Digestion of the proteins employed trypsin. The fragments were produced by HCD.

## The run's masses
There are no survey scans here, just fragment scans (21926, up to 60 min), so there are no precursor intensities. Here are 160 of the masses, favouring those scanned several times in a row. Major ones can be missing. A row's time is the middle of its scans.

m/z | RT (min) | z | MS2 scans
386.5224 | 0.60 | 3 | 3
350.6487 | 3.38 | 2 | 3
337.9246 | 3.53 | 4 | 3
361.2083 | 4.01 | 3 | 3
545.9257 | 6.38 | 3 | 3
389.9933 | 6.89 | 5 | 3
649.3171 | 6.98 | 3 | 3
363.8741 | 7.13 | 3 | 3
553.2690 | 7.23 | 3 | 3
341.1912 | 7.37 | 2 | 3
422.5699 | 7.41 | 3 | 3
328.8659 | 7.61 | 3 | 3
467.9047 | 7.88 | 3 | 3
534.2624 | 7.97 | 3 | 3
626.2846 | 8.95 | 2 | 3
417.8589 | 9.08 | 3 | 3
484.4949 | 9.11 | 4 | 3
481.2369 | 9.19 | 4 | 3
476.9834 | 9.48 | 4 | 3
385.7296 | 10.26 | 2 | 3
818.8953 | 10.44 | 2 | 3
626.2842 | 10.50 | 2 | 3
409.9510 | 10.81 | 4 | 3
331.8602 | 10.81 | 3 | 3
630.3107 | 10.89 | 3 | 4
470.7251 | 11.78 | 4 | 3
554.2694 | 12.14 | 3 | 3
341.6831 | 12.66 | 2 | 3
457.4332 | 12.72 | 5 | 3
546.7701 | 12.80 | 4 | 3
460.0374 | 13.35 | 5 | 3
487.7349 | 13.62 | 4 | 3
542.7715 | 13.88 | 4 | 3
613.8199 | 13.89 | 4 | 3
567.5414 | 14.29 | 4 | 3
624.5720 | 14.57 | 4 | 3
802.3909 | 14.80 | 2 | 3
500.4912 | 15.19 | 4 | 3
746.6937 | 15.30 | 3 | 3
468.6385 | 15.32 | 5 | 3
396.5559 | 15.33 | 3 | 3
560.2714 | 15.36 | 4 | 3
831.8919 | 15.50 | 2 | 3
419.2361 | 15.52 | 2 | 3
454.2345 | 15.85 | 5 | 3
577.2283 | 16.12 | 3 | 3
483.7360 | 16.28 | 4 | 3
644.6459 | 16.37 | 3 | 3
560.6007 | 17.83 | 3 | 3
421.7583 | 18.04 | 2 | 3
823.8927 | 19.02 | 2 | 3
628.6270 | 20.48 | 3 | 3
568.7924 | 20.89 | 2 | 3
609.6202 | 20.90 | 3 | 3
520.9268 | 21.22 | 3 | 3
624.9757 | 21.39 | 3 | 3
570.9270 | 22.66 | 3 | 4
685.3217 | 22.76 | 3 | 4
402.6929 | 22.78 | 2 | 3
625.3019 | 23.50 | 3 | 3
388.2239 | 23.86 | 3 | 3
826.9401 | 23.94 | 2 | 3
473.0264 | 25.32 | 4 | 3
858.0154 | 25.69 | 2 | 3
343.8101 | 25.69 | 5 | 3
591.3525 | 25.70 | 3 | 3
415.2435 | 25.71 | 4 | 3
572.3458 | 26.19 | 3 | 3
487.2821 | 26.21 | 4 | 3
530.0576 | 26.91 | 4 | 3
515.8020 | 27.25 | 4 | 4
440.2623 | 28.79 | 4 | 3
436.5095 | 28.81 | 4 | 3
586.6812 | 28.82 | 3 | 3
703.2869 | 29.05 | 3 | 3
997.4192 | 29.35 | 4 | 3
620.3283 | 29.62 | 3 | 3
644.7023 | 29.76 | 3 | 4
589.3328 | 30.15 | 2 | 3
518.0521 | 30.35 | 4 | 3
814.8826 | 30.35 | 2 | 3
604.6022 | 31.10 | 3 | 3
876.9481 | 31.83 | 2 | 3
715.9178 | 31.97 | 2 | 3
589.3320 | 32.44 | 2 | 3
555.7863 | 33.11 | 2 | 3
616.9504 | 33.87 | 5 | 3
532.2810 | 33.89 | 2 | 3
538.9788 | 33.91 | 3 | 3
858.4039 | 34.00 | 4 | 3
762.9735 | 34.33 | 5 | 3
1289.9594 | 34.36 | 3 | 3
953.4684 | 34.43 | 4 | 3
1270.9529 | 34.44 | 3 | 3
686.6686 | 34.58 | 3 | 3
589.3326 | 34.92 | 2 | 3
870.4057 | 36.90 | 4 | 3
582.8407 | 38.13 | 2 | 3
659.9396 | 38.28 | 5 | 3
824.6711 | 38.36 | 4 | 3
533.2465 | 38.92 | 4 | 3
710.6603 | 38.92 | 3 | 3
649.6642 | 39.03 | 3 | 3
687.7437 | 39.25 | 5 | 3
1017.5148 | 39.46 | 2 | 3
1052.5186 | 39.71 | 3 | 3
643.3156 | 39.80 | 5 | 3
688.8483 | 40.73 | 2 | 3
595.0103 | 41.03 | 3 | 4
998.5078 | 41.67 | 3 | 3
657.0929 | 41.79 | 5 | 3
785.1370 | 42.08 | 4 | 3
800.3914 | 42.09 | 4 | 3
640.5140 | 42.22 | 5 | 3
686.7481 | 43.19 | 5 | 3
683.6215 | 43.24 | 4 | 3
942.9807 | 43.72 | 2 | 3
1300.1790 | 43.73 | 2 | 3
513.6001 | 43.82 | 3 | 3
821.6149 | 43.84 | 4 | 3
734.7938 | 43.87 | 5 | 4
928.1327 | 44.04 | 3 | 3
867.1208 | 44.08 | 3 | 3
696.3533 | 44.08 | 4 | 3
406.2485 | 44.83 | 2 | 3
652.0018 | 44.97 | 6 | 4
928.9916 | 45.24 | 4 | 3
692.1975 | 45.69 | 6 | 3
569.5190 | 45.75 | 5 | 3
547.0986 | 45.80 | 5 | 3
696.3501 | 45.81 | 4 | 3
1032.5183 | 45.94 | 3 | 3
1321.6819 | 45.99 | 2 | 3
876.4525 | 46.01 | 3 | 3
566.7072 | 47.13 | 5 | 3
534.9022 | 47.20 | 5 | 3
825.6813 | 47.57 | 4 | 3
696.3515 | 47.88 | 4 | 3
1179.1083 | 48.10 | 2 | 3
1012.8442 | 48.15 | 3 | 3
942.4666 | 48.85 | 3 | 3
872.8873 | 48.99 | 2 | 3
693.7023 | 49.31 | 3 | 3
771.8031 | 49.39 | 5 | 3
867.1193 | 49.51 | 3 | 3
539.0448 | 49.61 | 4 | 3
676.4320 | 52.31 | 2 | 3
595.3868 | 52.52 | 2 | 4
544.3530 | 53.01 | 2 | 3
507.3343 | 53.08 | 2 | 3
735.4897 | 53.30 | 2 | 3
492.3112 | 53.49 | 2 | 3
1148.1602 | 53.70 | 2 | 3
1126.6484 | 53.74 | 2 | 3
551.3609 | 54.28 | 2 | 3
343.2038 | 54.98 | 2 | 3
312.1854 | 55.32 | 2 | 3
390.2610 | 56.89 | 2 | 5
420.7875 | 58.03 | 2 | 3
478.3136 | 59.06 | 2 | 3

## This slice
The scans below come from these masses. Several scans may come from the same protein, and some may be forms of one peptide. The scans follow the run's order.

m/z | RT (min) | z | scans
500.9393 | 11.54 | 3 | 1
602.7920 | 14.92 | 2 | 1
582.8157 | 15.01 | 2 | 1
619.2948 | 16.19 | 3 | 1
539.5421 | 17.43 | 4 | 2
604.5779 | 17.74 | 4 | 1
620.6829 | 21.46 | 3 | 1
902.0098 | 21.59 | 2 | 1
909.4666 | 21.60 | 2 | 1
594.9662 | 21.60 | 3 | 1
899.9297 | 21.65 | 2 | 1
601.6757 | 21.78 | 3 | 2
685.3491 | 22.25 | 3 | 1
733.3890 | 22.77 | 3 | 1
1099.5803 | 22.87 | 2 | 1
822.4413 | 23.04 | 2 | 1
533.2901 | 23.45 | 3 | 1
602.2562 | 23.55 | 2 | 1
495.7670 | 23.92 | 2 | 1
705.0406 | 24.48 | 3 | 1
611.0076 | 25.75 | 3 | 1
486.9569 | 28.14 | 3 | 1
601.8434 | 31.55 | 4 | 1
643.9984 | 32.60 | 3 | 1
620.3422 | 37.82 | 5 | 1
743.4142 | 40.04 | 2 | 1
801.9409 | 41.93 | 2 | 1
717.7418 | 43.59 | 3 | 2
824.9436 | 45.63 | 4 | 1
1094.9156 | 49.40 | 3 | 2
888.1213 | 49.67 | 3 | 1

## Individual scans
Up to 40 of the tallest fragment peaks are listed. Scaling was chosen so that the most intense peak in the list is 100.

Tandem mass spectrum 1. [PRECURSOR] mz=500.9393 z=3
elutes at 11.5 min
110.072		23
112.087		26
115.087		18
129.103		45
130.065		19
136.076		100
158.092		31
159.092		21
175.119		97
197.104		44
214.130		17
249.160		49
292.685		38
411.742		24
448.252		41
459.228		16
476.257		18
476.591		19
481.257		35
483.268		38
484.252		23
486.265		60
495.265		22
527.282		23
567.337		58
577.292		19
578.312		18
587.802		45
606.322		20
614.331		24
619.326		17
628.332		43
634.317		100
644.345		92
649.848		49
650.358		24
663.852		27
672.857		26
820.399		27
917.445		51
Likeliest peptide: GRLTRPWGETTAR (confidence 99%)
Peak identities:
m/z 112.09: imm. R-NH3
m/z 158.09: y1-NH3
m/z 159.09: imm. W
m/z 175.12: y1
m/z 197.10: b2-NH3
m/z 214.13: b2
m/z 292.69: b5++
m/z 448.25: y4
m/z 459.23: y8++
m/z 495.27: parent-NH3+++
m/z 527.28: b9++
m/z 567.34: b5-NH3
m/z 577.29: y5
m/z 587.80: y10++
m/z 619.33: b11-H2O++
m/z 628.33: b11++
m/z 634.32: y6
m/z 644.35: y11++
m/z 663.85: b12++
m/z 820.40: y7
m/z 917.45: y8

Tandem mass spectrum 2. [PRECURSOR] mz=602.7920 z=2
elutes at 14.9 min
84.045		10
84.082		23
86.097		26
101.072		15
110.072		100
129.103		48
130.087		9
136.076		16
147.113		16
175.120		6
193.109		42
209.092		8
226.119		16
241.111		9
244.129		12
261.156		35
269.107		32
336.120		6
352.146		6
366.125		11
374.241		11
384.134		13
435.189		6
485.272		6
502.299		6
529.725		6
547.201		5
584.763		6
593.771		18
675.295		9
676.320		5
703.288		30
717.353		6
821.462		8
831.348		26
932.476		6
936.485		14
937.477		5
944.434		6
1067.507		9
Likeliest peptide: HMDYGVQINK (confidence 99%)
Peak identities:
m/z 84.05: imm. Q-NH3
m/z 84.08: imm. K-NH3
m/z 86.10: imm. L/I
m/z 101.07: imm. Q
m/z 110.07: imm. H
m/z 129.10: y1-H2O
m/z 130.09: y1-NH3
m/z 136.08: imm. Y
m/z 147.11: y1
m/z 241.11: a2
m/z 244.13: y2-NH3
m/z 261.16: y2
m/z 269.11: b2
m/z 336.12: internal DYG
m/z 352.15: b6++
m/z 366.13: b3-H2O
m/z 374.24: y3
m/z 384.13: b3
m/z 435.19: internal DYGV
m/z 485.27: y4-NH3
m/z 502.30: y4
m/z 547.20: b4
m/z 675.30: a6
m/z 703.29: b6
m/z 821.46: y7
m/z 831.35: b7
m/z 936.49: y8
m/z 944.43: b8

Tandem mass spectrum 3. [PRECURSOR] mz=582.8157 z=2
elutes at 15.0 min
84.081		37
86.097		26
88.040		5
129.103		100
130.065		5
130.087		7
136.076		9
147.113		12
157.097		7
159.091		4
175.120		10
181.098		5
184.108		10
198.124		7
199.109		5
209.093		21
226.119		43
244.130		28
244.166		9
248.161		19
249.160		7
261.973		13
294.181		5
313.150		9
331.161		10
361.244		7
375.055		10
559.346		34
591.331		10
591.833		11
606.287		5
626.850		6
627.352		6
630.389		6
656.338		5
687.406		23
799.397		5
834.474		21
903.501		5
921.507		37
Likeliest peptide: DKSFGAPTITK (confidence 99%)
Peak identities:
m/z 84.08: imm. K-NH3
m/z 86.10: imm. L/I
m/z 88.04: a1
m/z 129.10: y1-H2O
m/z 130.09: y1-NH3
m/z 147.11: y1
m/z 181.10: internal PT-H2O
m/z 199.11: internal PT
m/z 226.12: b2-H2O
m/z 244.13: b2
m/z 248.16: y2
m/z 313.15: b3-H2O
m/z 331.16: b3
m/z 361.24: y3
m/z 559.35: y5
m/z 606.29: b6
m/z 630.39: y6
m/z 687.41: y7
m/z 834.47: y8
m/z 903.50: y9-H2O
m/z 921.51: y9

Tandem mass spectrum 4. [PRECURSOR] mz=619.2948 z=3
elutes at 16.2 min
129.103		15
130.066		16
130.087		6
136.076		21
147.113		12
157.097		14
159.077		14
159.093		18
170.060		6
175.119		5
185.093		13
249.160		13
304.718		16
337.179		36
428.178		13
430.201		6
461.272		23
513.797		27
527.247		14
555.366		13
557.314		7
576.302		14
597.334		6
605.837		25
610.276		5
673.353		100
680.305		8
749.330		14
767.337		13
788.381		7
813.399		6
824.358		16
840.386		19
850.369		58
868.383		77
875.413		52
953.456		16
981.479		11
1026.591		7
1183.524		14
Likeliest peptide: DASRYSSTISDPDTNVK (confidence 99%)
Peak identities:
m/z 129.10: y1-H2O
m/z 130.09: y1-NH3
m/z 136.08: imm. Y
m/z 147.11: y1
m/z 159.08: a2
m/z 337.18: y6++
m/z 428.18: internal PDTN
m/z 430.20: b4
m/z 461.27: y4
m/z 527.25: internal PDTNV
m/z 576.30: y5
m/z 673.35: y6
m/z 680.31: b6
m/z 749.33: b7-H2O
m/z 767.34: b7
m/z 788.38: y7
m/z 840.39: a8
m/z 850.37: b8-H2O
m/z 868.38: b8
m/z 875.41: y8
m/z 981.48: b9
m/z 1183.52: b11

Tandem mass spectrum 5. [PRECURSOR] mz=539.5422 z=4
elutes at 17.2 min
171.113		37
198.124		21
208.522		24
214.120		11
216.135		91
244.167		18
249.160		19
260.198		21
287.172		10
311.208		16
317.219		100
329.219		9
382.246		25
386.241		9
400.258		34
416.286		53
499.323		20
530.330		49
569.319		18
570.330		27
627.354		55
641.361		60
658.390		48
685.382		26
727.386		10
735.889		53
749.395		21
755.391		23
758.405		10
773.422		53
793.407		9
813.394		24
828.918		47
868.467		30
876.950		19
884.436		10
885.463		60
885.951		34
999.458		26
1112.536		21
Likeliest peptide: VASKLADLRGQNEDQNVGIK (confidence 99%)
Peak identities:
m/z 171.11: b2
m/z 198.12: internal SK-H2O
m/z 214.12: internal NV
m/z 216.14: internal SK
m/z 260.20: y2
m/z 287.17: internal ASK
m/z 311.21: internal SKL-H2O
m/z 317.22: y3
m/z 329.22: internal SKL
m/z 386.24: b4
m/z 400.26: internal ASKL
m/z 416.29: y4
m/z 499.32: b5
m/z 530.33: y5
m/z 570.33: b11++
m/z 627.35: b12++
m/z 641.36: y6-NH3
m/z 658.39: y6
m/z 685.38: b7
m/z 727.39: y13-NH3++
m/z 735.89: y13++
m/z 749.40: b14++
m/z 773.42: y7
m/z 793.41: y14++
m/z 828.92: y15++
m/z 876.95: y16-NH3++
m/z 884.44: y8-H2O
m/z 885.46: y16++

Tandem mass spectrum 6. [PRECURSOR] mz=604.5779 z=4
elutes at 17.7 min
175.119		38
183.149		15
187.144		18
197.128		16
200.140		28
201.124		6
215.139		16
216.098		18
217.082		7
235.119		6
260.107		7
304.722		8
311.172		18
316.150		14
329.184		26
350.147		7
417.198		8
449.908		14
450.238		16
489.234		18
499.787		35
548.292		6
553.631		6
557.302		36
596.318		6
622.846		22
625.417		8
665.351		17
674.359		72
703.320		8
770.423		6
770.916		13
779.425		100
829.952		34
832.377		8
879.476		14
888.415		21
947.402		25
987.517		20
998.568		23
Likeliest peptide: ITNITDVTPIPHN(deam)GC(cam)RPPKKR (confidence 99%)
Peak identities:
m/z 175.12: y1
m/z 187.14: a2
m/z 197.13: b2-H2O
m/z 201.12: internal VT
m/z 215.14: b2
m/z 216.10: internal TN
m/z 217.08: internal TD
m/z 235.12: internal PH
m/z 311.17: b3-H2O
m/z 316.15: internal TDV
m/z 329.18: b3
m/z 350.15: internal PHN(deam)
m/z 417.20: internal TDVT
m/z 449.91: y11+++
m/z 450.24: y11+++ iso1
m/z 499.79: y8++
m/z 553.63: y14+++
m/z 557.30: y9++
m/z 625.42: y5
m/z 674.36: y11++
m/z 770.92: y13-NH3++
m/z 779.43: y13++
m/z 829.95: y14++
m/z 879.48: y15++
m/z 987.52: y17++
m/z 998.57: y8

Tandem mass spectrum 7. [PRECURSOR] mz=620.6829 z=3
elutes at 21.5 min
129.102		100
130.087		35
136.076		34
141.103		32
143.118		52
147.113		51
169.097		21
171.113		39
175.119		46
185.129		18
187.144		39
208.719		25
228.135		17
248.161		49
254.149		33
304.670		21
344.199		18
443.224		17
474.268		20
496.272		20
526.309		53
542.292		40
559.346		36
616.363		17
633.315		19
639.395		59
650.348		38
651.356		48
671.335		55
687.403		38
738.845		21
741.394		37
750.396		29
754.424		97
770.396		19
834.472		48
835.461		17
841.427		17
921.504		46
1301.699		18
Relative to scan 3, the neutral mass is about 695.41 Da heavier. The peaks in common include scan 3's y1, y2, y5, y7, y8 and y9. Shifted by that mass: that scan's b6 to 1301.70 (b12 here).
Likeliest peptide: GRNVVLDK(cam)SFGAPTITK (confidence 75%); else something unlisted (confidence 25%)
Peak identities:
m/z 129.10: y1-H2O
m/z 130.09: y1-NH3
m/z 141.10: internal AP-CO
m/z 147.11: y1
m/z 169.10: internal AP
m/z 248.16: y2
m/z 526.31: b5
m/z 559.35: y5
m/z 639.40: b6
m/z 651.36: b12++
m/z 687.40: y7
m/z 741.39: b14-H2O++
m/z 750.40: b14++
m/z 754.42: b7
m/z 834.47: y8
m/z 921.50: y9
m/z 1301.70: b12

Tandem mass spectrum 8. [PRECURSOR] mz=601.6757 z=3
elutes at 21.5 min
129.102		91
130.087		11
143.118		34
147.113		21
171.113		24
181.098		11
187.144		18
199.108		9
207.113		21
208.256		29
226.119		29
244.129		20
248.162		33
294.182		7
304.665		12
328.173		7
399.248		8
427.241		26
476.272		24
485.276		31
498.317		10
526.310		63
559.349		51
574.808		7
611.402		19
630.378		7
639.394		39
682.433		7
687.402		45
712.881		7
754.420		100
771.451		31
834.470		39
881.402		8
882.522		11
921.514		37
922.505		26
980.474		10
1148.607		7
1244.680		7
Compared with scan 3, the neutral mass is about 638.39 Da heavier. Shared peaks include scan 3's y1, y2, y5, y6, y7, y8 and y9. Moved by the same mass: scan 3's b2 to 882.52 (b8 here), b6 to 1244.68 (b12 here).
Likeliest peptide: GRNVVLDKSFGAPTITK (confidence 99%)
Peak identities:
m/z 129.10: y1-H2O
m/z 130.09: y1-NH3
m/z 147.11: y1
m/z 171.11: internal PT-CO
m/z 181.10: internal PT-H2O
m/z 199.11: internal PT
m/z 226.12: internal GAP
m/z 244.13: internal DK
m/z 248.16: y2
m/z 328.17: b3
m/z 399.25: a4
m/z 427.24: b4
m/z 476.27: b9-H2O++
m/z 485.28: b9++
m/z 498.32: a5
m/z 526.31: b5
m/z 559.35: y5
m/z 611.40: a6
m/z 630.38: y6
m/z 639.39: b6
m/z 687.40: y7
m/z 712.88: b14-H2O++
m/z 754.42: b7
m/z 834.47: y8
m/z 882.52: b8
m/z 921.51: y9
m/z 1244.68: b12

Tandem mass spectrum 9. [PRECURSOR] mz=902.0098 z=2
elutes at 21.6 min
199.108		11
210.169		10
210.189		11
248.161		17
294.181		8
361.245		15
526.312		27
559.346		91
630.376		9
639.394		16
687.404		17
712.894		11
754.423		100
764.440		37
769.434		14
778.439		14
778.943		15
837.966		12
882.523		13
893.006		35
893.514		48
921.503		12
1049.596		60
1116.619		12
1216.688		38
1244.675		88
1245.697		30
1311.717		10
Same neutral mass as scan 8, in a different charge state and at about the same time. The peaks in common include that scan's b7, b8, b12, y2, y5, y6, y7 and y9.
Likeliest peptide: GRNVVLDKSFGAPTITK (confidence 99%)
Peak identities:
m/z 199.11: internal PT
m/z 248.16: y2
m/z 361.25: y3
m/z 526.31: b5
m/z 559.35: y5
m/z 630.38: y6
m/z 639.39: b6
m/z 687.40: y7
m/z 712.89: b14-H2O++
m/z 754.42: b7
m/z 769.43: b15-H2O++
m/z 778.44: b15++
m/z 778.94: b15++ iso1
m/z 882.52: b8
m/z 893.01: parent-H2O++
m/z 893.51: parent-H2O++ iso1
m/z 921.50: y9
m/z 1049.60: y10
m/z 1116.62: b10
m/z 1216.69: a12
m/z 1244.68: b12

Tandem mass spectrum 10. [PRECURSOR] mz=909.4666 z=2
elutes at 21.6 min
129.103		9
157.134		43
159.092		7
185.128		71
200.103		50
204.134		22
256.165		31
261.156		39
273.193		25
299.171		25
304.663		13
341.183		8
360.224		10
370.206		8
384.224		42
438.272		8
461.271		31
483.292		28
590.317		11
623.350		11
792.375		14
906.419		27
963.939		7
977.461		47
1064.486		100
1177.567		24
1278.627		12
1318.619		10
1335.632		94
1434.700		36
Likeliest peptide: none found

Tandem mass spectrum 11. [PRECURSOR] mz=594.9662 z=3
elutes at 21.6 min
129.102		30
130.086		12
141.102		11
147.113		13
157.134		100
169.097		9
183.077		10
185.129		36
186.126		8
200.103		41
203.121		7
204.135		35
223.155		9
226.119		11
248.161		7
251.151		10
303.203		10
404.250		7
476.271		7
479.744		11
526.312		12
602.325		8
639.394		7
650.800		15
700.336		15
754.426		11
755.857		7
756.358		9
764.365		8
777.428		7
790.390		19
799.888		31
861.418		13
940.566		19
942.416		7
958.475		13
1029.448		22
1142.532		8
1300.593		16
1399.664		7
Likeliest peptide: AIAQVGTISANSDETVGK and a sodium ion in place of a proton (+21.982 Da), position not fixed by the fragments (confidence 90%)
Peak identities:
m/z 129.10: y1-H2O
m/z 130.09: y1-NH3
m/z 147.11: y1
m/z 157.13: a2
m/z 185.13: b2
m/z 186.13: y2-H2O
m/z 200.10: internal AQ
m/z 204.14: y2
m/z 303.20: y3
m/z 404.25: y4
m/z 650.80: y13++
m/z 700.34: y14++
m/z 755.86: y15-NH3++
m/z 756.36: y15-NH3++ iso1
m/z 764.37: y15++
m/z 799.89: y16++
m/z 942.42: y9
m/z 1029.45: y10
m/z 1142.53: y11
m/z 1300.59: y13
m/z 1399.66: y14

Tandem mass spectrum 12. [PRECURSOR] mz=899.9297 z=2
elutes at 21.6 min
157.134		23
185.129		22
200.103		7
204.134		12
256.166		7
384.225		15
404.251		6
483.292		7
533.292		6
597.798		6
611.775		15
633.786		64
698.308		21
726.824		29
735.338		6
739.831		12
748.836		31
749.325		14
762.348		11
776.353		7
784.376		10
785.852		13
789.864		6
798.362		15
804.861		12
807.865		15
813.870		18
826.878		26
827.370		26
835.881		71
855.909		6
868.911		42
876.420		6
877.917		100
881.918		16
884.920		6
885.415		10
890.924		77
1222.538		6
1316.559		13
Likeliest peptide: AIAQVGTISANSDETVGK and a calcium ion in place of two protons (+37.947 Da), position not fixed by the fragments (confidence 40%); else something unlisted (confidence 60%)
Peak identities:
m/z 157.13: a2
m/z 185.13: b2
m/z 204.13: y2
m/z 256.17: b3
m/z 384.23: b4
m/z 404.25: y4
m/z 483.29: b5
m/z 533.29: y5
m/z 807.87: y16++
m/z 855.91: y17-NH3++
m/z 890.92: parent-H2O++
m/z 1316.56: y13

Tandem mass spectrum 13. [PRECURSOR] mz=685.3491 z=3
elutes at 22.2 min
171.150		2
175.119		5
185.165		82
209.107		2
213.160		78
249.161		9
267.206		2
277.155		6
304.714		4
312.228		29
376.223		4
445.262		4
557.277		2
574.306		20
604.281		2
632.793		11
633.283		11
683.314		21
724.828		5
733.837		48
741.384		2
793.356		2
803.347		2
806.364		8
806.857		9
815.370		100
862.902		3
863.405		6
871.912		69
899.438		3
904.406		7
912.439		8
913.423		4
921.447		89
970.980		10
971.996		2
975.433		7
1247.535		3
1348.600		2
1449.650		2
Likeliest peptide: IVVIYTTGSQATMDERNR (confidence 99%)
Peak identities:
m/z 175.12: y1
m/z 185.17: a2
m/z 213.16: b2
m/z 249.16: internal IY-CO
m/z 277.16: internal IY
m/z 312.23: b3
m/z 376.22: internal VIY
m/z 445.26: y3
m/z 557.28: y4-NH3
m/z 574.31: y4
m/z 604.28: y10++
m/z 632.79: y11++
m/z 683.31: y12++
m/z 724.83: y13-H2O++
m/z 733.84: y13++
m/z 803.35: y6-NH3
m/z 806.36: y14-H2O++
m/z 806.86: y14-NH3++
m/z 815.37: y14++
m/z 862.90: y15-H2O++
m/z 863.41: y15-NH3++
m/z 871.91: y15++
m/z 912.44: y16-H2O++
m/z 921.45: y16++
m/z 970.98: y17++
m/z 975.43: y8-NH3
m/z 1247.54: y11-NH3
m/z 1348.60: y12-NH3
m/z 1449.65: y13-NH3

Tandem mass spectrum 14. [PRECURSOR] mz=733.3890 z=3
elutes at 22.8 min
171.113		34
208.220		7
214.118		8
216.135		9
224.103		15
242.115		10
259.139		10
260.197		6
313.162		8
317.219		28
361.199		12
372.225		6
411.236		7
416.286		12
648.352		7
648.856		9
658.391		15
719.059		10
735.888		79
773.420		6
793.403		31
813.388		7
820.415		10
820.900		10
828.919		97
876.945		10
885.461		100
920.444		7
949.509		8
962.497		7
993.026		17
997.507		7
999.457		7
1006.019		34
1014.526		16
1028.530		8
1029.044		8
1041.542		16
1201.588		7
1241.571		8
Likeliest peptide: VASK(carb)LADLRGQNEDQNVGIK (confidence 45%); else (carb)-VASKLADLRGQNEDQNVGIK (confidence 40%); else something unlisted (confidence 15%)
Same sequence; the site is what is uncertain.
Peak identities, taking the likeliest candidate:
m/z 171.11: b2
m/z 214.12: internal NV
m/z 259.14: internal SK(carb)
m/z 260.20: y2
m/z 317.22: y3
m/z 372.23: internal SK(carb)L
m/z 411.24: b4-H2O
m/z 416.29: y4
m/z 648.86: b12++
m/z 658.39: y6
m/z 735.89: y13++
m/z 773.42: y7
m/z 793.40: y14++
m/z 828.92: y15++
m/z 876.95: y16-NH3++
m/z 885.46: y16++
m/z 962.50: y17-NH3++
m/z 1006.02: y18-NH3++
m/z 1014.53: y18++
m/z 1041.54: y19-NH3++
m/z 1201.59: y11

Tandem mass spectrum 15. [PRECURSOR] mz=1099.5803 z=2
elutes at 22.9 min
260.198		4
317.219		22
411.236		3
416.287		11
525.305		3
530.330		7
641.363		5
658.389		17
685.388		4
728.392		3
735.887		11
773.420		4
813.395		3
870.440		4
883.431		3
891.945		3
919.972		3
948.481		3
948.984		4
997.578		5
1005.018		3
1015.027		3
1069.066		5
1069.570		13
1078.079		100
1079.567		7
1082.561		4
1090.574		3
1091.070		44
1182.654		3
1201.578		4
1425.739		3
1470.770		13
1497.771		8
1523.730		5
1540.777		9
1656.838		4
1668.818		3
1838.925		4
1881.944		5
Against scan 5, this peptide measures about 43.01 Da heavier. Recurring here: that scan's y2, y3, y4, y5, y6, y7 and y13++. Shifted by that mass: scan 5's b7 to 728.39.
Likeliest peptide: (carb)-VASKLADLRGQNEDQNVGIK (confidence 60%); else VASK(carb)LADLRGQNEDQNVGIK (confidence 25%)
Same sequence; the site is what is uncertain.
Peak identities, taking the likeliest candidate:
m/z 260.20: y2
m/z 317.22: y3
m/z 411.24: b4-H2O
m/z 416.29: y4
m/z 525.31: b5-NH3
m/z 530.33: y5
m/z 641.36: y6-NH3
m/z 658.39: y6
m/z 728.39: b7
m/z 735.89: y13++
m/z 773.42: y7
m/z 883.43: b16-NH3++
m/z 891.95: b16++
m/z 997.58: b9
m/z 1090.57: parent-H2O++
m/z 1091.07: parent-NH3++
m/z 1182.65: b11
m/z 1201.58: y11
m/z 1425.74: b13
m/z 1470.77: y13
m/z 1523.73: b14-NH3
m/z 1540.78: b14
m/z 1656.84: y15
m/z 1668.82: b15
m/z 1881.94: b17

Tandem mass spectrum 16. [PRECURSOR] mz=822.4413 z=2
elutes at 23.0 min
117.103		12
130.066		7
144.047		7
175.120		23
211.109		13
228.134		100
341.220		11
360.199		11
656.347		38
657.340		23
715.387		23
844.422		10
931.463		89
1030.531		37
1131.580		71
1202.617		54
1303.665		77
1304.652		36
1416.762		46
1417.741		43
Likeliest peptide: VQLTATVSENQLGQR (confidence 99%)
Peak identities:
m/z 175.12: y1
m/z 211.11: b2-NH3
m/z 228.13: b2
m/z 341.22: b3
m/z 360.20: y3
m/z 715.39: y6
m/z 931.46: y8
m/z 1030.53: y9
m/z 1131.58: y10
m/z 1202.62: y11
m/z 1303.67: y12
m/z 1416.76: y13

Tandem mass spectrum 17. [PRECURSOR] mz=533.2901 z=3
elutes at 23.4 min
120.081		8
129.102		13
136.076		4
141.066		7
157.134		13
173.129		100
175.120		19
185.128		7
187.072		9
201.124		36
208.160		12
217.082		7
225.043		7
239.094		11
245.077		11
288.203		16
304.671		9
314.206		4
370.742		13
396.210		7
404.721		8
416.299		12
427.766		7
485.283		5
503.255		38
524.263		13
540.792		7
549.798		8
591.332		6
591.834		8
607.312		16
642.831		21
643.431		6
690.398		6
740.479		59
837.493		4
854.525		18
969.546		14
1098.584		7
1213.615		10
Likeliest peptide: SLIADEDNPNLKLR (confidence 99%)
Peak identities:
m/z 157.13: internal IA-CO
m/z 173.13: a2
m/z 175.12: y1
m/z 185.13: internal IA
m/z 187.07: internal AD
m/z 201.12: b2
m/z 217.08: internal DE-CO
m/z 245.08: internal DE
m/z 288.20: y2
m/z 314.21: b3
m/z 370.74: y6++
m/z 416.30: y3
m/z 427.77: y7++
m/z 485.28: y8++
m/z 540.79: y9-H2O++
m/z 549.80: y9++
m/z 607.31: y10++
m/z 642.83: y11++
m/z 643.43: y5
m/z 740.48: y6
m/z 837.49: y7-NH3
m/z 854.53: y7
m/z 969.55: y8
m/z 1098.58: y9
m/z 1213.62: y10

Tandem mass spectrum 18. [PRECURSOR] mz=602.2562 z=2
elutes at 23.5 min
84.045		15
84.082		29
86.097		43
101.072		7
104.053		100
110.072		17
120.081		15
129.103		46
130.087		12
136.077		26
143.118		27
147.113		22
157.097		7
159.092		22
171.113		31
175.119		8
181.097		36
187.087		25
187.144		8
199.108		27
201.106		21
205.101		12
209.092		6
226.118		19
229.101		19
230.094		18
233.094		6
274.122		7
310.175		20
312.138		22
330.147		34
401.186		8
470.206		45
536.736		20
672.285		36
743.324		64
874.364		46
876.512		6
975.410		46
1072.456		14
Likeliest peptide: MPTMAAMC(cam)YK (confidence 99%)
Peak identities:
m/z 84.08: imm. K-NH3
m/z 104.05: imm. M
m/z 129.10: y1-H2O
m/z 130.09: y1-NH3
m/z 136.08: imm. Y
m/z 147.11: y1
m/z 171.11: internal PT-CO
m/z 181.10: internal PT-H2O
m/z 199.11: internal PT
m/z 201.11: a2
m/z 205.10: internal TM-CO
m/z 229.10: b2
m/z 233.09: internal TM
m/z 274.12: internal MAA
m/z 310.18: y2
m/z 312.14: b3-H2O
m/z 330.15: b3
m/z 401.19: internal PTMA
m/z 470.21: y3
m/z 536.74: y9++
m/z 672.29: y5
m/z 743.32: y6
m/z 874.36: y7
m/z 975.41: y8
m/z 1072.46: y9

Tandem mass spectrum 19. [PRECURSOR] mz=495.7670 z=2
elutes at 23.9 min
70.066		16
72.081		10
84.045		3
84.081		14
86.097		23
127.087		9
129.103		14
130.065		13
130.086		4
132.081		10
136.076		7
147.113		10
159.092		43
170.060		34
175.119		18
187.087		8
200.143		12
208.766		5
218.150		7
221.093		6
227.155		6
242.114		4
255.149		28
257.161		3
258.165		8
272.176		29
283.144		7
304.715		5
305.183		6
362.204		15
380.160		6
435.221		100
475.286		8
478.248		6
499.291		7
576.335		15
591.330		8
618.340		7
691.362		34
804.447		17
Likeliest peptide: WLDTLGSAK (confidence 99%)
Peak identities:
m/z 84.08: imm. K-NH3
m/z 86.10: imm. L/I
m/z 129.10: y1-H2O
m/z 130.09: y1-NH3
m/z 147.11: y1
m/z 159.09: imm. W
m/z 218.15: y2
m/z 272.18: a2
m/z 305.18: y3
m/z 362.20: y4
m/z 475.29: y5
m/z 576.34: y6
m/z 691.36: y7
m/z 804.45: y8

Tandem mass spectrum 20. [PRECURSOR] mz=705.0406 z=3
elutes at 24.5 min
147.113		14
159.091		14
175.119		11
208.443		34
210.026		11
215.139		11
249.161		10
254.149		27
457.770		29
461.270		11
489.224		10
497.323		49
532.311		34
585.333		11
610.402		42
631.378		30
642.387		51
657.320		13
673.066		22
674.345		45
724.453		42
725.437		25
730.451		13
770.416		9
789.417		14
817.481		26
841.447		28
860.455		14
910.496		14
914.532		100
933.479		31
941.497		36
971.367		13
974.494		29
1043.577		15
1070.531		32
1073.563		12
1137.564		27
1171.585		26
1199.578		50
Likeliest peptide: RQIVLNC(cam)GEEPSVVANTVK (confidence 99%)
Peak identities:
m/z 147.11: y1
m/z 249.16: b4++
m/z 457.77: y9++
m/z 461.27: y4
m/z 497.32: b4
m/z 532.31: y5
m/z 610.40: b5
m/z 631.38: y6
m/z 724.45: b6
m/z 730.45: y7
m/z 817.48: y8
m/z 914.53: y9
m/z 941.50: b8
m/z 1043.58: y10
m/z 1070.53: b9
m/z 1171.59: a10
m/z 1199.58: b10

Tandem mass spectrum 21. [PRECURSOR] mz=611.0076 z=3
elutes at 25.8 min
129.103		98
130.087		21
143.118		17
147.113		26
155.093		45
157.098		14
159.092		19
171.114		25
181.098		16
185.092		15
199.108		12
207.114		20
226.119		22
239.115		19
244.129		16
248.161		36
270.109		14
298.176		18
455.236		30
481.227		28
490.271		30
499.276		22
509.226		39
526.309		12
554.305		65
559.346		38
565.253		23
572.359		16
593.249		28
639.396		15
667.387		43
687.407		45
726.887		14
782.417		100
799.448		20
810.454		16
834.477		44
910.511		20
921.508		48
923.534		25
Compared with scan 8, this peptide measures about 28.00 Da heavier. Recurring here: that scan's y1, y2, y5, y7, y8 and y9. Moved by the same mass: scan 8's b4 to 455.24, b5 to 554.31, b6 to 667.39, b7 to 782.42, b8 to 910.51.
Likeliest peptide: (fo)-GRNVVLDKSFGAPTITK (confidence 75%); else something unlisted (confidence 25%)
Peak identities:
m/z 129.10: y1-H2O
m/z 130.09: y1-NH3
m/z 147.11: y1
m/z 171.11: internal PT-CO
m/z 181.10: internal PT-H2O
m/z 199.11: internal PT
m/z 226.12: internal GAP
m/z 244.13: internal DK
m/z 248.16: y2
m/z 455.24: b4
m/z 490.27: b9-H2O++
m/z 499.28: b9++
m/z 526.31: a5
m/z 554.31: b5
m/z 559.35: y5
m/z 639.40: a6
m/z 667.39: b6
m/z 687.41: y7
m/z 726.89: b14-H2O++
m/z 782.42: b7
m/z 834.48: y8
m/z 910.51: b8
m/z 921.51: y9

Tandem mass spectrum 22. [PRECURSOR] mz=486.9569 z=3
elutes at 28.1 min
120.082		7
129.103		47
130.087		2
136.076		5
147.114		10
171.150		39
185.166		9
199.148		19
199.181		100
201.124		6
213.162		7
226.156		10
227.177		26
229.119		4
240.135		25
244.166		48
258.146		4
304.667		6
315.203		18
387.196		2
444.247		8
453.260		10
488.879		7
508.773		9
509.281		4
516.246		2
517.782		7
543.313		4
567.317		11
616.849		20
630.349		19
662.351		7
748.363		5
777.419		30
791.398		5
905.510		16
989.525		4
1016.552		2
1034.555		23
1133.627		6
Likeliest peptide: LIVVEKFSVEAPK (confidence 99%)
Peak identities:
m/z 120.08: imm. F
m/z 129.10: y1-H2O
m/z 130.09: y1-NH3
m/z 147.11: y1
m/z 185.17: internal IV-CO
m/z 199.18: a2
m/z 201.12: internal VE-CO
m/z 213.16: internal IV
m/z 226.16: y2-H2O
m/z 227.18: b2
m/z 229.12: internal VE
m/z 240.14: internal EK-H2O
m/z 244.17: y2
m/z 258.15: internal EK
m/z 315.20: y3
m/z 444.25: y4
m/z 453.26: y8++
m/z 508.77: y9-H2O++
m/z 517.78: y9++
m/z 543.31: y5
m/z 567.32: y10++
m/z 616.85: y11++
m/z 630.35: y6
m/z 777.42: y7
m/z 905.51: y8
m/z 1016.55: y9-H2O
m/z 1034.56: y9
m/z 1133.63: y10

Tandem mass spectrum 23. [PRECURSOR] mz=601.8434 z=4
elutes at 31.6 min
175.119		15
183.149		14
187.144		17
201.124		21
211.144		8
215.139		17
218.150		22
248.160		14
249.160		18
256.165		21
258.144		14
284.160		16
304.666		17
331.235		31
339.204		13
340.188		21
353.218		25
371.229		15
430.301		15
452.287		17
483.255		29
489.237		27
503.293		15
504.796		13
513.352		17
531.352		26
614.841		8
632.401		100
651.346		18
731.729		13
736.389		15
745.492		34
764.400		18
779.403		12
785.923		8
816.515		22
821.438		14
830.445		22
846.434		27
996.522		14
Likeliest peptide: VGTIGHVDHGKTTLTAAITTVLAK (confidence 90%)
Peak identities:
m/z 187.14: internal TI-CO
m/z 201.12: y2-NH3
m/z 215.14: internal TI
m/z 218.15: y2
m/z 256.17: internal AAI
m/z 258.14: b3
m/z 331.24: y3
m/z 353.22: b4-H2O
m/z 371.23: b4
m/z 430.30: y4
m/z 531.35: y5
m/z 632.40: y6
m/z 745.49: y7
m/z 779.40: b8
m/z 785.92: b16-H2O++
m/z 816.52: y8
m/z 821.44: b17-H2O++
m/z 830.45: b17++

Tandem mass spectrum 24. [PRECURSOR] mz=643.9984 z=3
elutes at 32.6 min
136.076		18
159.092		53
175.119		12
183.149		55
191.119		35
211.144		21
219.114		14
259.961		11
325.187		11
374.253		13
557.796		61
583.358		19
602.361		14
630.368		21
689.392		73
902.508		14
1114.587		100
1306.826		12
Likeliest peptide: FAPLNSWPDNVSLDKAR (confidence 90%)
Peak identities:
m/z 159.09: imm. W
m/z 175.12: y1
m/z 183.15: internal PL-CO
m/z 191.12: a2
m/z 211.14: internal PL
m/z 219.11: b2
m/z 325.19: internal PLN
m/z 374.25: y3
m/z 557.80: y10++
m/z 602.36: y5
m/z 689.39: y6
m/z 902.51: y8
m/z 1114.59: y10

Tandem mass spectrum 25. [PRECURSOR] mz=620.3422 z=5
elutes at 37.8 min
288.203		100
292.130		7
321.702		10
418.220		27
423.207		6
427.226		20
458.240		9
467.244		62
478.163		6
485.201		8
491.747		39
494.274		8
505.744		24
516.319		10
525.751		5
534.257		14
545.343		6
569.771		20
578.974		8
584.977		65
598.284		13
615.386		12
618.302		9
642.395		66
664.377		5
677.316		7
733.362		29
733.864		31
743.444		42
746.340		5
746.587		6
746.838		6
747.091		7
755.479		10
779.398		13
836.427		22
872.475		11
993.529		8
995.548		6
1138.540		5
Likeliest peptide: YQGGHNAGHTLVIN(deam)GEKTVLHLIPSGILR via the M+2 peak (confidence 55%); else something unlisted (confidence 45%)
Peak identities:
m/z 288.20: y2
m/z 292.13: b2
m/z 321.70: y6++
m/z 545.34: y5
m/z 618.30: b12++
m/z 642.40: y6
m/z 755.48: y7

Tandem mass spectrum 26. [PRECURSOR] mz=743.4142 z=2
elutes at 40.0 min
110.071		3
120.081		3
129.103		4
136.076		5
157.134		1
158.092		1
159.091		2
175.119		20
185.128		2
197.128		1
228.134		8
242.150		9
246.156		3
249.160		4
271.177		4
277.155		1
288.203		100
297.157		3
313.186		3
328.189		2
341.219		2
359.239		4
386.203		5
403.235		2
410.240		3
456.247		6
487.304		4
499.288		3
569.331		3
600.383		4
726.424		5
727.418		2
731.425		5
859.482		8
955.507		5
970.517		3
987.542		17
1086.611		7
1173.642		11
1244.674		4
Likeliest peptide: GALASVQQMIQLAR (confidence 99%)
Peak identities:
m/z 158.09: y1-NH3
m/z 175.12: y1
m/z 242.15: b3
m/z 246.16: y2
m/z 313.19: b4
m/z 359.24: y3
m/z 386.20: internal ASVQ
m/z 487.30: y4
m/z 499.29: b6
m/z 600.38: y5
m/z 731.43: y6
m/z 859.48: y7
m/z 970.52: y8-NH3
m/z 987.54: y8
m/z 1086.61: y9
m/z 1173.64: y10
m/z 1244.67: y11

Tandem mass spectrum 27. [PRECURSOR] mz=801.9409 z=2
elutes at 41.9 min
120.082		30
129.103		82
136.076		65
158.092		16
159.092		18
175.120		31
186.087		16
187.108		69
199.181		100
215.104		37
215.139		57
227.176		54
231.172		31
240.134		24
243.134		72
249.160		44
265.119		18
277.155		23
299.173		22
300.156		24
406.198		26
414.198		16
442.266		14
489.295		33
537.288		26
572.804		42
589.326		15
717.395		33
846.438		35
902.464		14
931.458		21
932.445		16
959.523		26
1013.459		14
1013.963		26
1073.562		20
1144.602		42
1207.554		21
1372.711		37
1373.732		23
Likeliest peptide: LEKAFQELNAIDVL (confidence 99%)
Peak identities:
m/z 120.08: imm. F
m/z 215.14: a2
m/z 231.17: y2
m/z 243.13: b2
m/z 299.17: internal LNA
m/z 300.16: internal AID
m/z 414.20: internal NAID
m/z 442.27: b4
m/z 537.29: b9++
m/z 572.80: b10++
m/z 717.40: b6
m/z 846.44: b7
m/z 959.52: b8
m/z 1073.56: b9
m/z 1144.60: b10
m/z 1372.71: b12

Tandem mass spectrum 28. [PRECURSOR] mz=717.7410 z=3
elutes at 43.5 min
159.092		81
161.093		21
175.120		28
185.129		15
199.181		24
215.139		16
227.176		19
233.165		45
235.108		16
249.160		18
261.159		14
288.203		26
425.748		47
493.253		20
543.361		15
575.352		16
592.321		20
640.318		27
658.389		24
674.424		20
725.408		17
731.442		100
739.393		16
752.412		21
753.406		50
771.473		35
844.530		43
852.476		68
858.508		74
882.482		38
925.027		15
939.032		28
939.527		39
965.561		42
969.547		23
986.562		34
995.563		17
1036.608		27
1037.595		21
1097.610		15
Likeliest peptide: LFGGQHLVIAQQSLDRLLAA via the M+1 peak (confidence 99%)
Peak identities:
m/z 161.09: y2
m/z 185.13: internal IA
m/z 199.18: internal LL-CO
m/z 227.18: internal LL
m/z 233.17: a2
m/z 261.16: b2
m/z 543.36: y5
m/z 640.32: b6
m/z 658.39: y6
m/z 725.41: a7
m/z 753.41: b7
m/z 771.47: y7
m/z 852.48: b8
m/z 858.51: y8
m/z 882.48: b16++
m/z 939.03: b17++
m/z 939.53: b17++ iso1
m/z 965.56: b9
m/z 969.55: y9-NH3
m/z 986.56: y9
m/z 995.56: b18++
m/z 1036.61: b10
m/z 1097.61: y10-NH3

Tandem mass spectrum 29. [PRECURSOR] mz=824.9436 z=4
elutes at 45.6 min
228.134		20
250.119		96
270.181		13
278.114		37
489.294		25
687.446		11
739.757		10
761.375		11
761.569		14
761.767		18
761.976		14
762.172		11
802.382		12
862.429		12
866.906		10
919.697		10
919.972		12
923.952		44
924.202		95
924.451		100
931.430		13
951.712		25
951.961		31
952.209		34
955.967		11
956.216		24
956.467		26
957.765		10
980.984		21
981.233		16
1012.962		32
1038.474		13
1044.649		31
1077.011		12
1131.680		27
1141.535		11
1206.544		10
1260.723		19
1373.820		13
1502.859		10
Likeliest peptide: (cam)-GYLSPYFINKPETGAVELESPFILLADKK (confidence 20%); else GYLSPYFINK(cam)PETGAVELESPFILLADKK (confidence 5%); else something unlisted (confidence 75%)
Same sequence; the site is what is uncertain.
Peak identities, taking the likeliest candidate:
m/z 228.13: internal GAV
m/z 250.12: a2
m/z 278.11: b2
m/z 687.45: y6
m/z 1044.65: y9
m/z 1131.68: y10
m/z 1260.72: y11
m/z 1373.82: y12
m/z 1502.86: y13

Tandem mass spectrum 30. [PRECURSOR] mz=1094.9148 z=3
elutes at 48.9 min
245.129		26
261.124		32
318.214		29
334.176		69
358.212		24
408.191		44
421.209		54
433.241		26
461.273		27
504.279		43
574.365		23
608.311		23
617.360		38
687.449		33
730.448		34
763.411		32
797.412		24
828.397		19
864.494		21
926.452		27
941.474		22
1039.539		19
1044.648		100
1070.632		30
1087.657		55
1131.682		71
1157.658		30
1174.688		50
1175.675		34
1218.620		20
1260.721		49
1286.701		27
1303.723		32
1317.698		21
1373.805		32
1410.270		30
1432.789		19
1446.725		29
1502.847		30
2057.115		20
Likeliest peptide: GYLSPYFINKPETGAVELESPFILLADK(carb)K (confidence 40%); else something unlisted (confidence 60%)
Peak identities:
m/z 245.13: internal PF
m/z 261.12: internal PY
m/z 318.21: y2
m/z 334.18: b3
m/z 358.21: internal PFI
m/z 408.19: internal PYF
m/z 421.21: b4
m/z 433.24: y3
m/z 504.28: y4
m/z 617.36: y5
m/z 730.45: y6
m/z 763.41: internal PYFINK
m/z 828.40: b7
m/z 941.47: b8
m/z 1070.63: y9-NH3
m/z 1087.66: y9
m/z 1157.66: y10-NH3
m/z 1174.69: y10
m/z 1286.70: y11-NH3
m/z 1303.72: y11

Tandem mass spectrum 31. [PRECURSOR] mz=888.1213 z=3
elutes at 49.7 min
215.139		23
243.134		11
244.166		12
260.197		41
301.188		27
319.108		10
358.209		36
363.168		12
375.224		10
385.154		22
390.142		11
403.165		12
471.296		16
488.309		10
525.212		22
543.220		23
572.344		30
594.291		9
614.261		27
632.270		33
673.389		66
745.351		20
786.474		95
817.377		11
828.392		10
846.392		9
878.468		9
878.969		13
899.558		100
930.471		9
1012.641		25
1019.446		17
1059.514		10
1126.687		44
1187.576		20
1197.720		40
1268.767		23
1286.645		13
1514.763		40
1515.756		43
Likeliest peptide: ELC(cam)SAAITMSDNTAANLLLTTIGGPK (confidence 99%)
Peak identities:
m/z 215.14: a2
m/z 243.13: b2
m/z 244.17: y2
m/z 301.19: y3
m/z 319.11: internal C(cam)SA
m/z 358.21: y4
m/z 385.15: b3-H2O
m/z 390.14: internal C(cam)SAA
m/z 403.17: b3
m/z 471.30: y5
m/z 543.22: b5-H2O
m/z 572.34: y6
m/z 614.26: b6-H2O
m/z 632.27: b6
m/z 673.39: y7
m/z 745.35: b7
m/z 786.47: y8
m/z 828.39: b8-H2O
m/z 899.56: y9
m/z 1012.64: y10
m/z 1126.69: y11
m/z 1197.72: y12
m/z 1268.77: y13

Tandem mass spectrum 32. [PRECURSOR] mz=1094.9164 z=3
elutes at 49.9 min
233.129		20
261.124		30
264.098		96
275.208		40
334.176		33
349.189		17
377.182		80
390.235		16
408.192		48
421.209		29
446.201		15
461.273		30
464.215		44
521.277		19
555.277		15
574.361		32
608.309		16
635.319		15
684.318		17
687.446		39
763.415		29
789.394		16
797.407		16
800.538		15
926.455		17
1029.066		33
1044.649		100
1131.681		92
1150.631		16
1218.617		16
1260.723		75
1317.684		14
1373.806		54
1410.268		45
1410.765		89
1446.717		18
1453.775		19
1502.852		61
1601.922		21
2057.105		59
Likeliest peptide: (carb)-GYLSPYFINKPETGAVELESPFILLADKK (confidence 85%); else something unlisted (confidence 15%)
Peak identities:
m/z 233.13: internal PY-CO
m/z 261.12: internal PY
m/z 264.10: b2
m/z 275.21: y2
m/z 349.19: a3
m/z 377.18: b3
m/z 390.24: y3
m/z 408.19: internal PYF
m/z 446.20: b4-H2O
m/z 461.27: y4
m/z 464.22: b4
m/z 521.28: internal PYFI
m/z 555.28: internal PETGAV
m/z 574.36: y5
m/z 635.32: internal PYFIN
m/z 687.45: y6
m/z 763.42: internal PYFINK
m/z 1029.07: y19++
m/z 1044.65: y9
m/z 1131.68: y10
m/z 1260.72: y11
m/z 1373.81: y12
m/z 1410.27: y25++
m/z 1410.77: y25++ iso1
m/z 1453.78: y26++
m/z 1502.85: y13
m/z 1601.92: y14
m/z 2057.11: y19

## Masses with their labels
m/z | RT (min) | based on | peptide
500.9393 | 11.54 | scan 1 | GRLTRPWGETTAR
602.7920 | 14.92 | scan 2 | HMDYGVQINK
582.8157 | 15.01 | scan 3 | DKSFGAPTITK
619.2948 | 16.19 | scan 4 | DASRYSSTISDPDTNVK
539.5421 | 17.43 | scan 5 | VASKLADLRGQNEDQNVGIK
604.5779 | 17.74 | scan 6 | ITNITDVTPIPHN(deam)GC(cam)RPPKKR
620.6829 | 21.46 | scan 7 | GRNVVLDK(cam)SFGAPTITK (uncertain)
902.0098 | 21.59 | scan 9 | GRNVVLDKSFGAPTITK
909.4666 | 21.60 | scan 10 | unlabelled
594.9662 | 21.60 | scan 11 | AIAQVGTISANSDETVGK with a sodium ion in place of a proton (+21.982 Da); the site is not settled
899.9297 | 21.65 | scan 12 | AIAQVGTISANSDETVGK, carrying a calcium ion in place of two protons (+37.947 Da) at an undetermined site (only a guess)
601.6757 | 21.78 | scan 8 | GRNVVLDKSFGAPTITK
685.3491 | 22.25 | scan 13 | IVVIYTTGSQATMDERNR
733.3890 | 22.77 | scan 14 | VASK(carb)LADLRGQNEDQNVGIK (site uncertain)
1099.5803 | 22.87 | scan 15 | (carb)-VASKLADLRGQNEDQNVGIK (site uncertain)
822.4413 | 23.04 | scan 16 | VQLTATVSENQLGQR
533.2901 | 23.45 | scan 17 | SLIADEDNPNLKLR
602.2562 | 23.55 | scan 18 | MPTMAAMC(cam)YK
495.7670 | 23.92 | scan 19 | WLDTLGSAK
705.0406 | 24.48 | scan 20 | RQIVLNC(cam)GEEPSVVANTVK
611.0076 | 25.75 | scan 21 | (fo)-GRNVVLDKSFGAPTITK (uncertain)
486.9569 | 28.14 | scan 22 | LIVVEKFSVEAPK
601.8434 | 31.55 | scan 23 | VGTIGHVDHGKTTLTAAITTVLAK
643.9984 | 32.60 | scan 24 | FAPLNSWPDNVSLDKAR
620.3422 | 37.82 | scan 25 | YQGGHNAGHTLVIN(deam)GEKTVLHLIPSGILR via the M+2 peak (uncertain)
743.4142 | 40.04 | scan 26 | GALASVQQMIQLAR
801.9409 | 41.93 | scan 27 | LEKAFQELNAIDVL
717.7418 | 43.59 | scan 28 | LFGGQHLVIAQQSLDRLLAA via the M+1 peak
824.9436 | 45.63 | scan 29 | (cam)-GYLSPYFINKPETGAVELESPFILLADKK (only a guess)
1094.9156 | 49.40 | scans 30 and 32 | (carb)-GYLSPYFINKPETGAVELESPFILLADKK
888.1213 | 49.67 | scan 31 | ELC(cam)SAAITMSDNTAANLLLTTIGGPK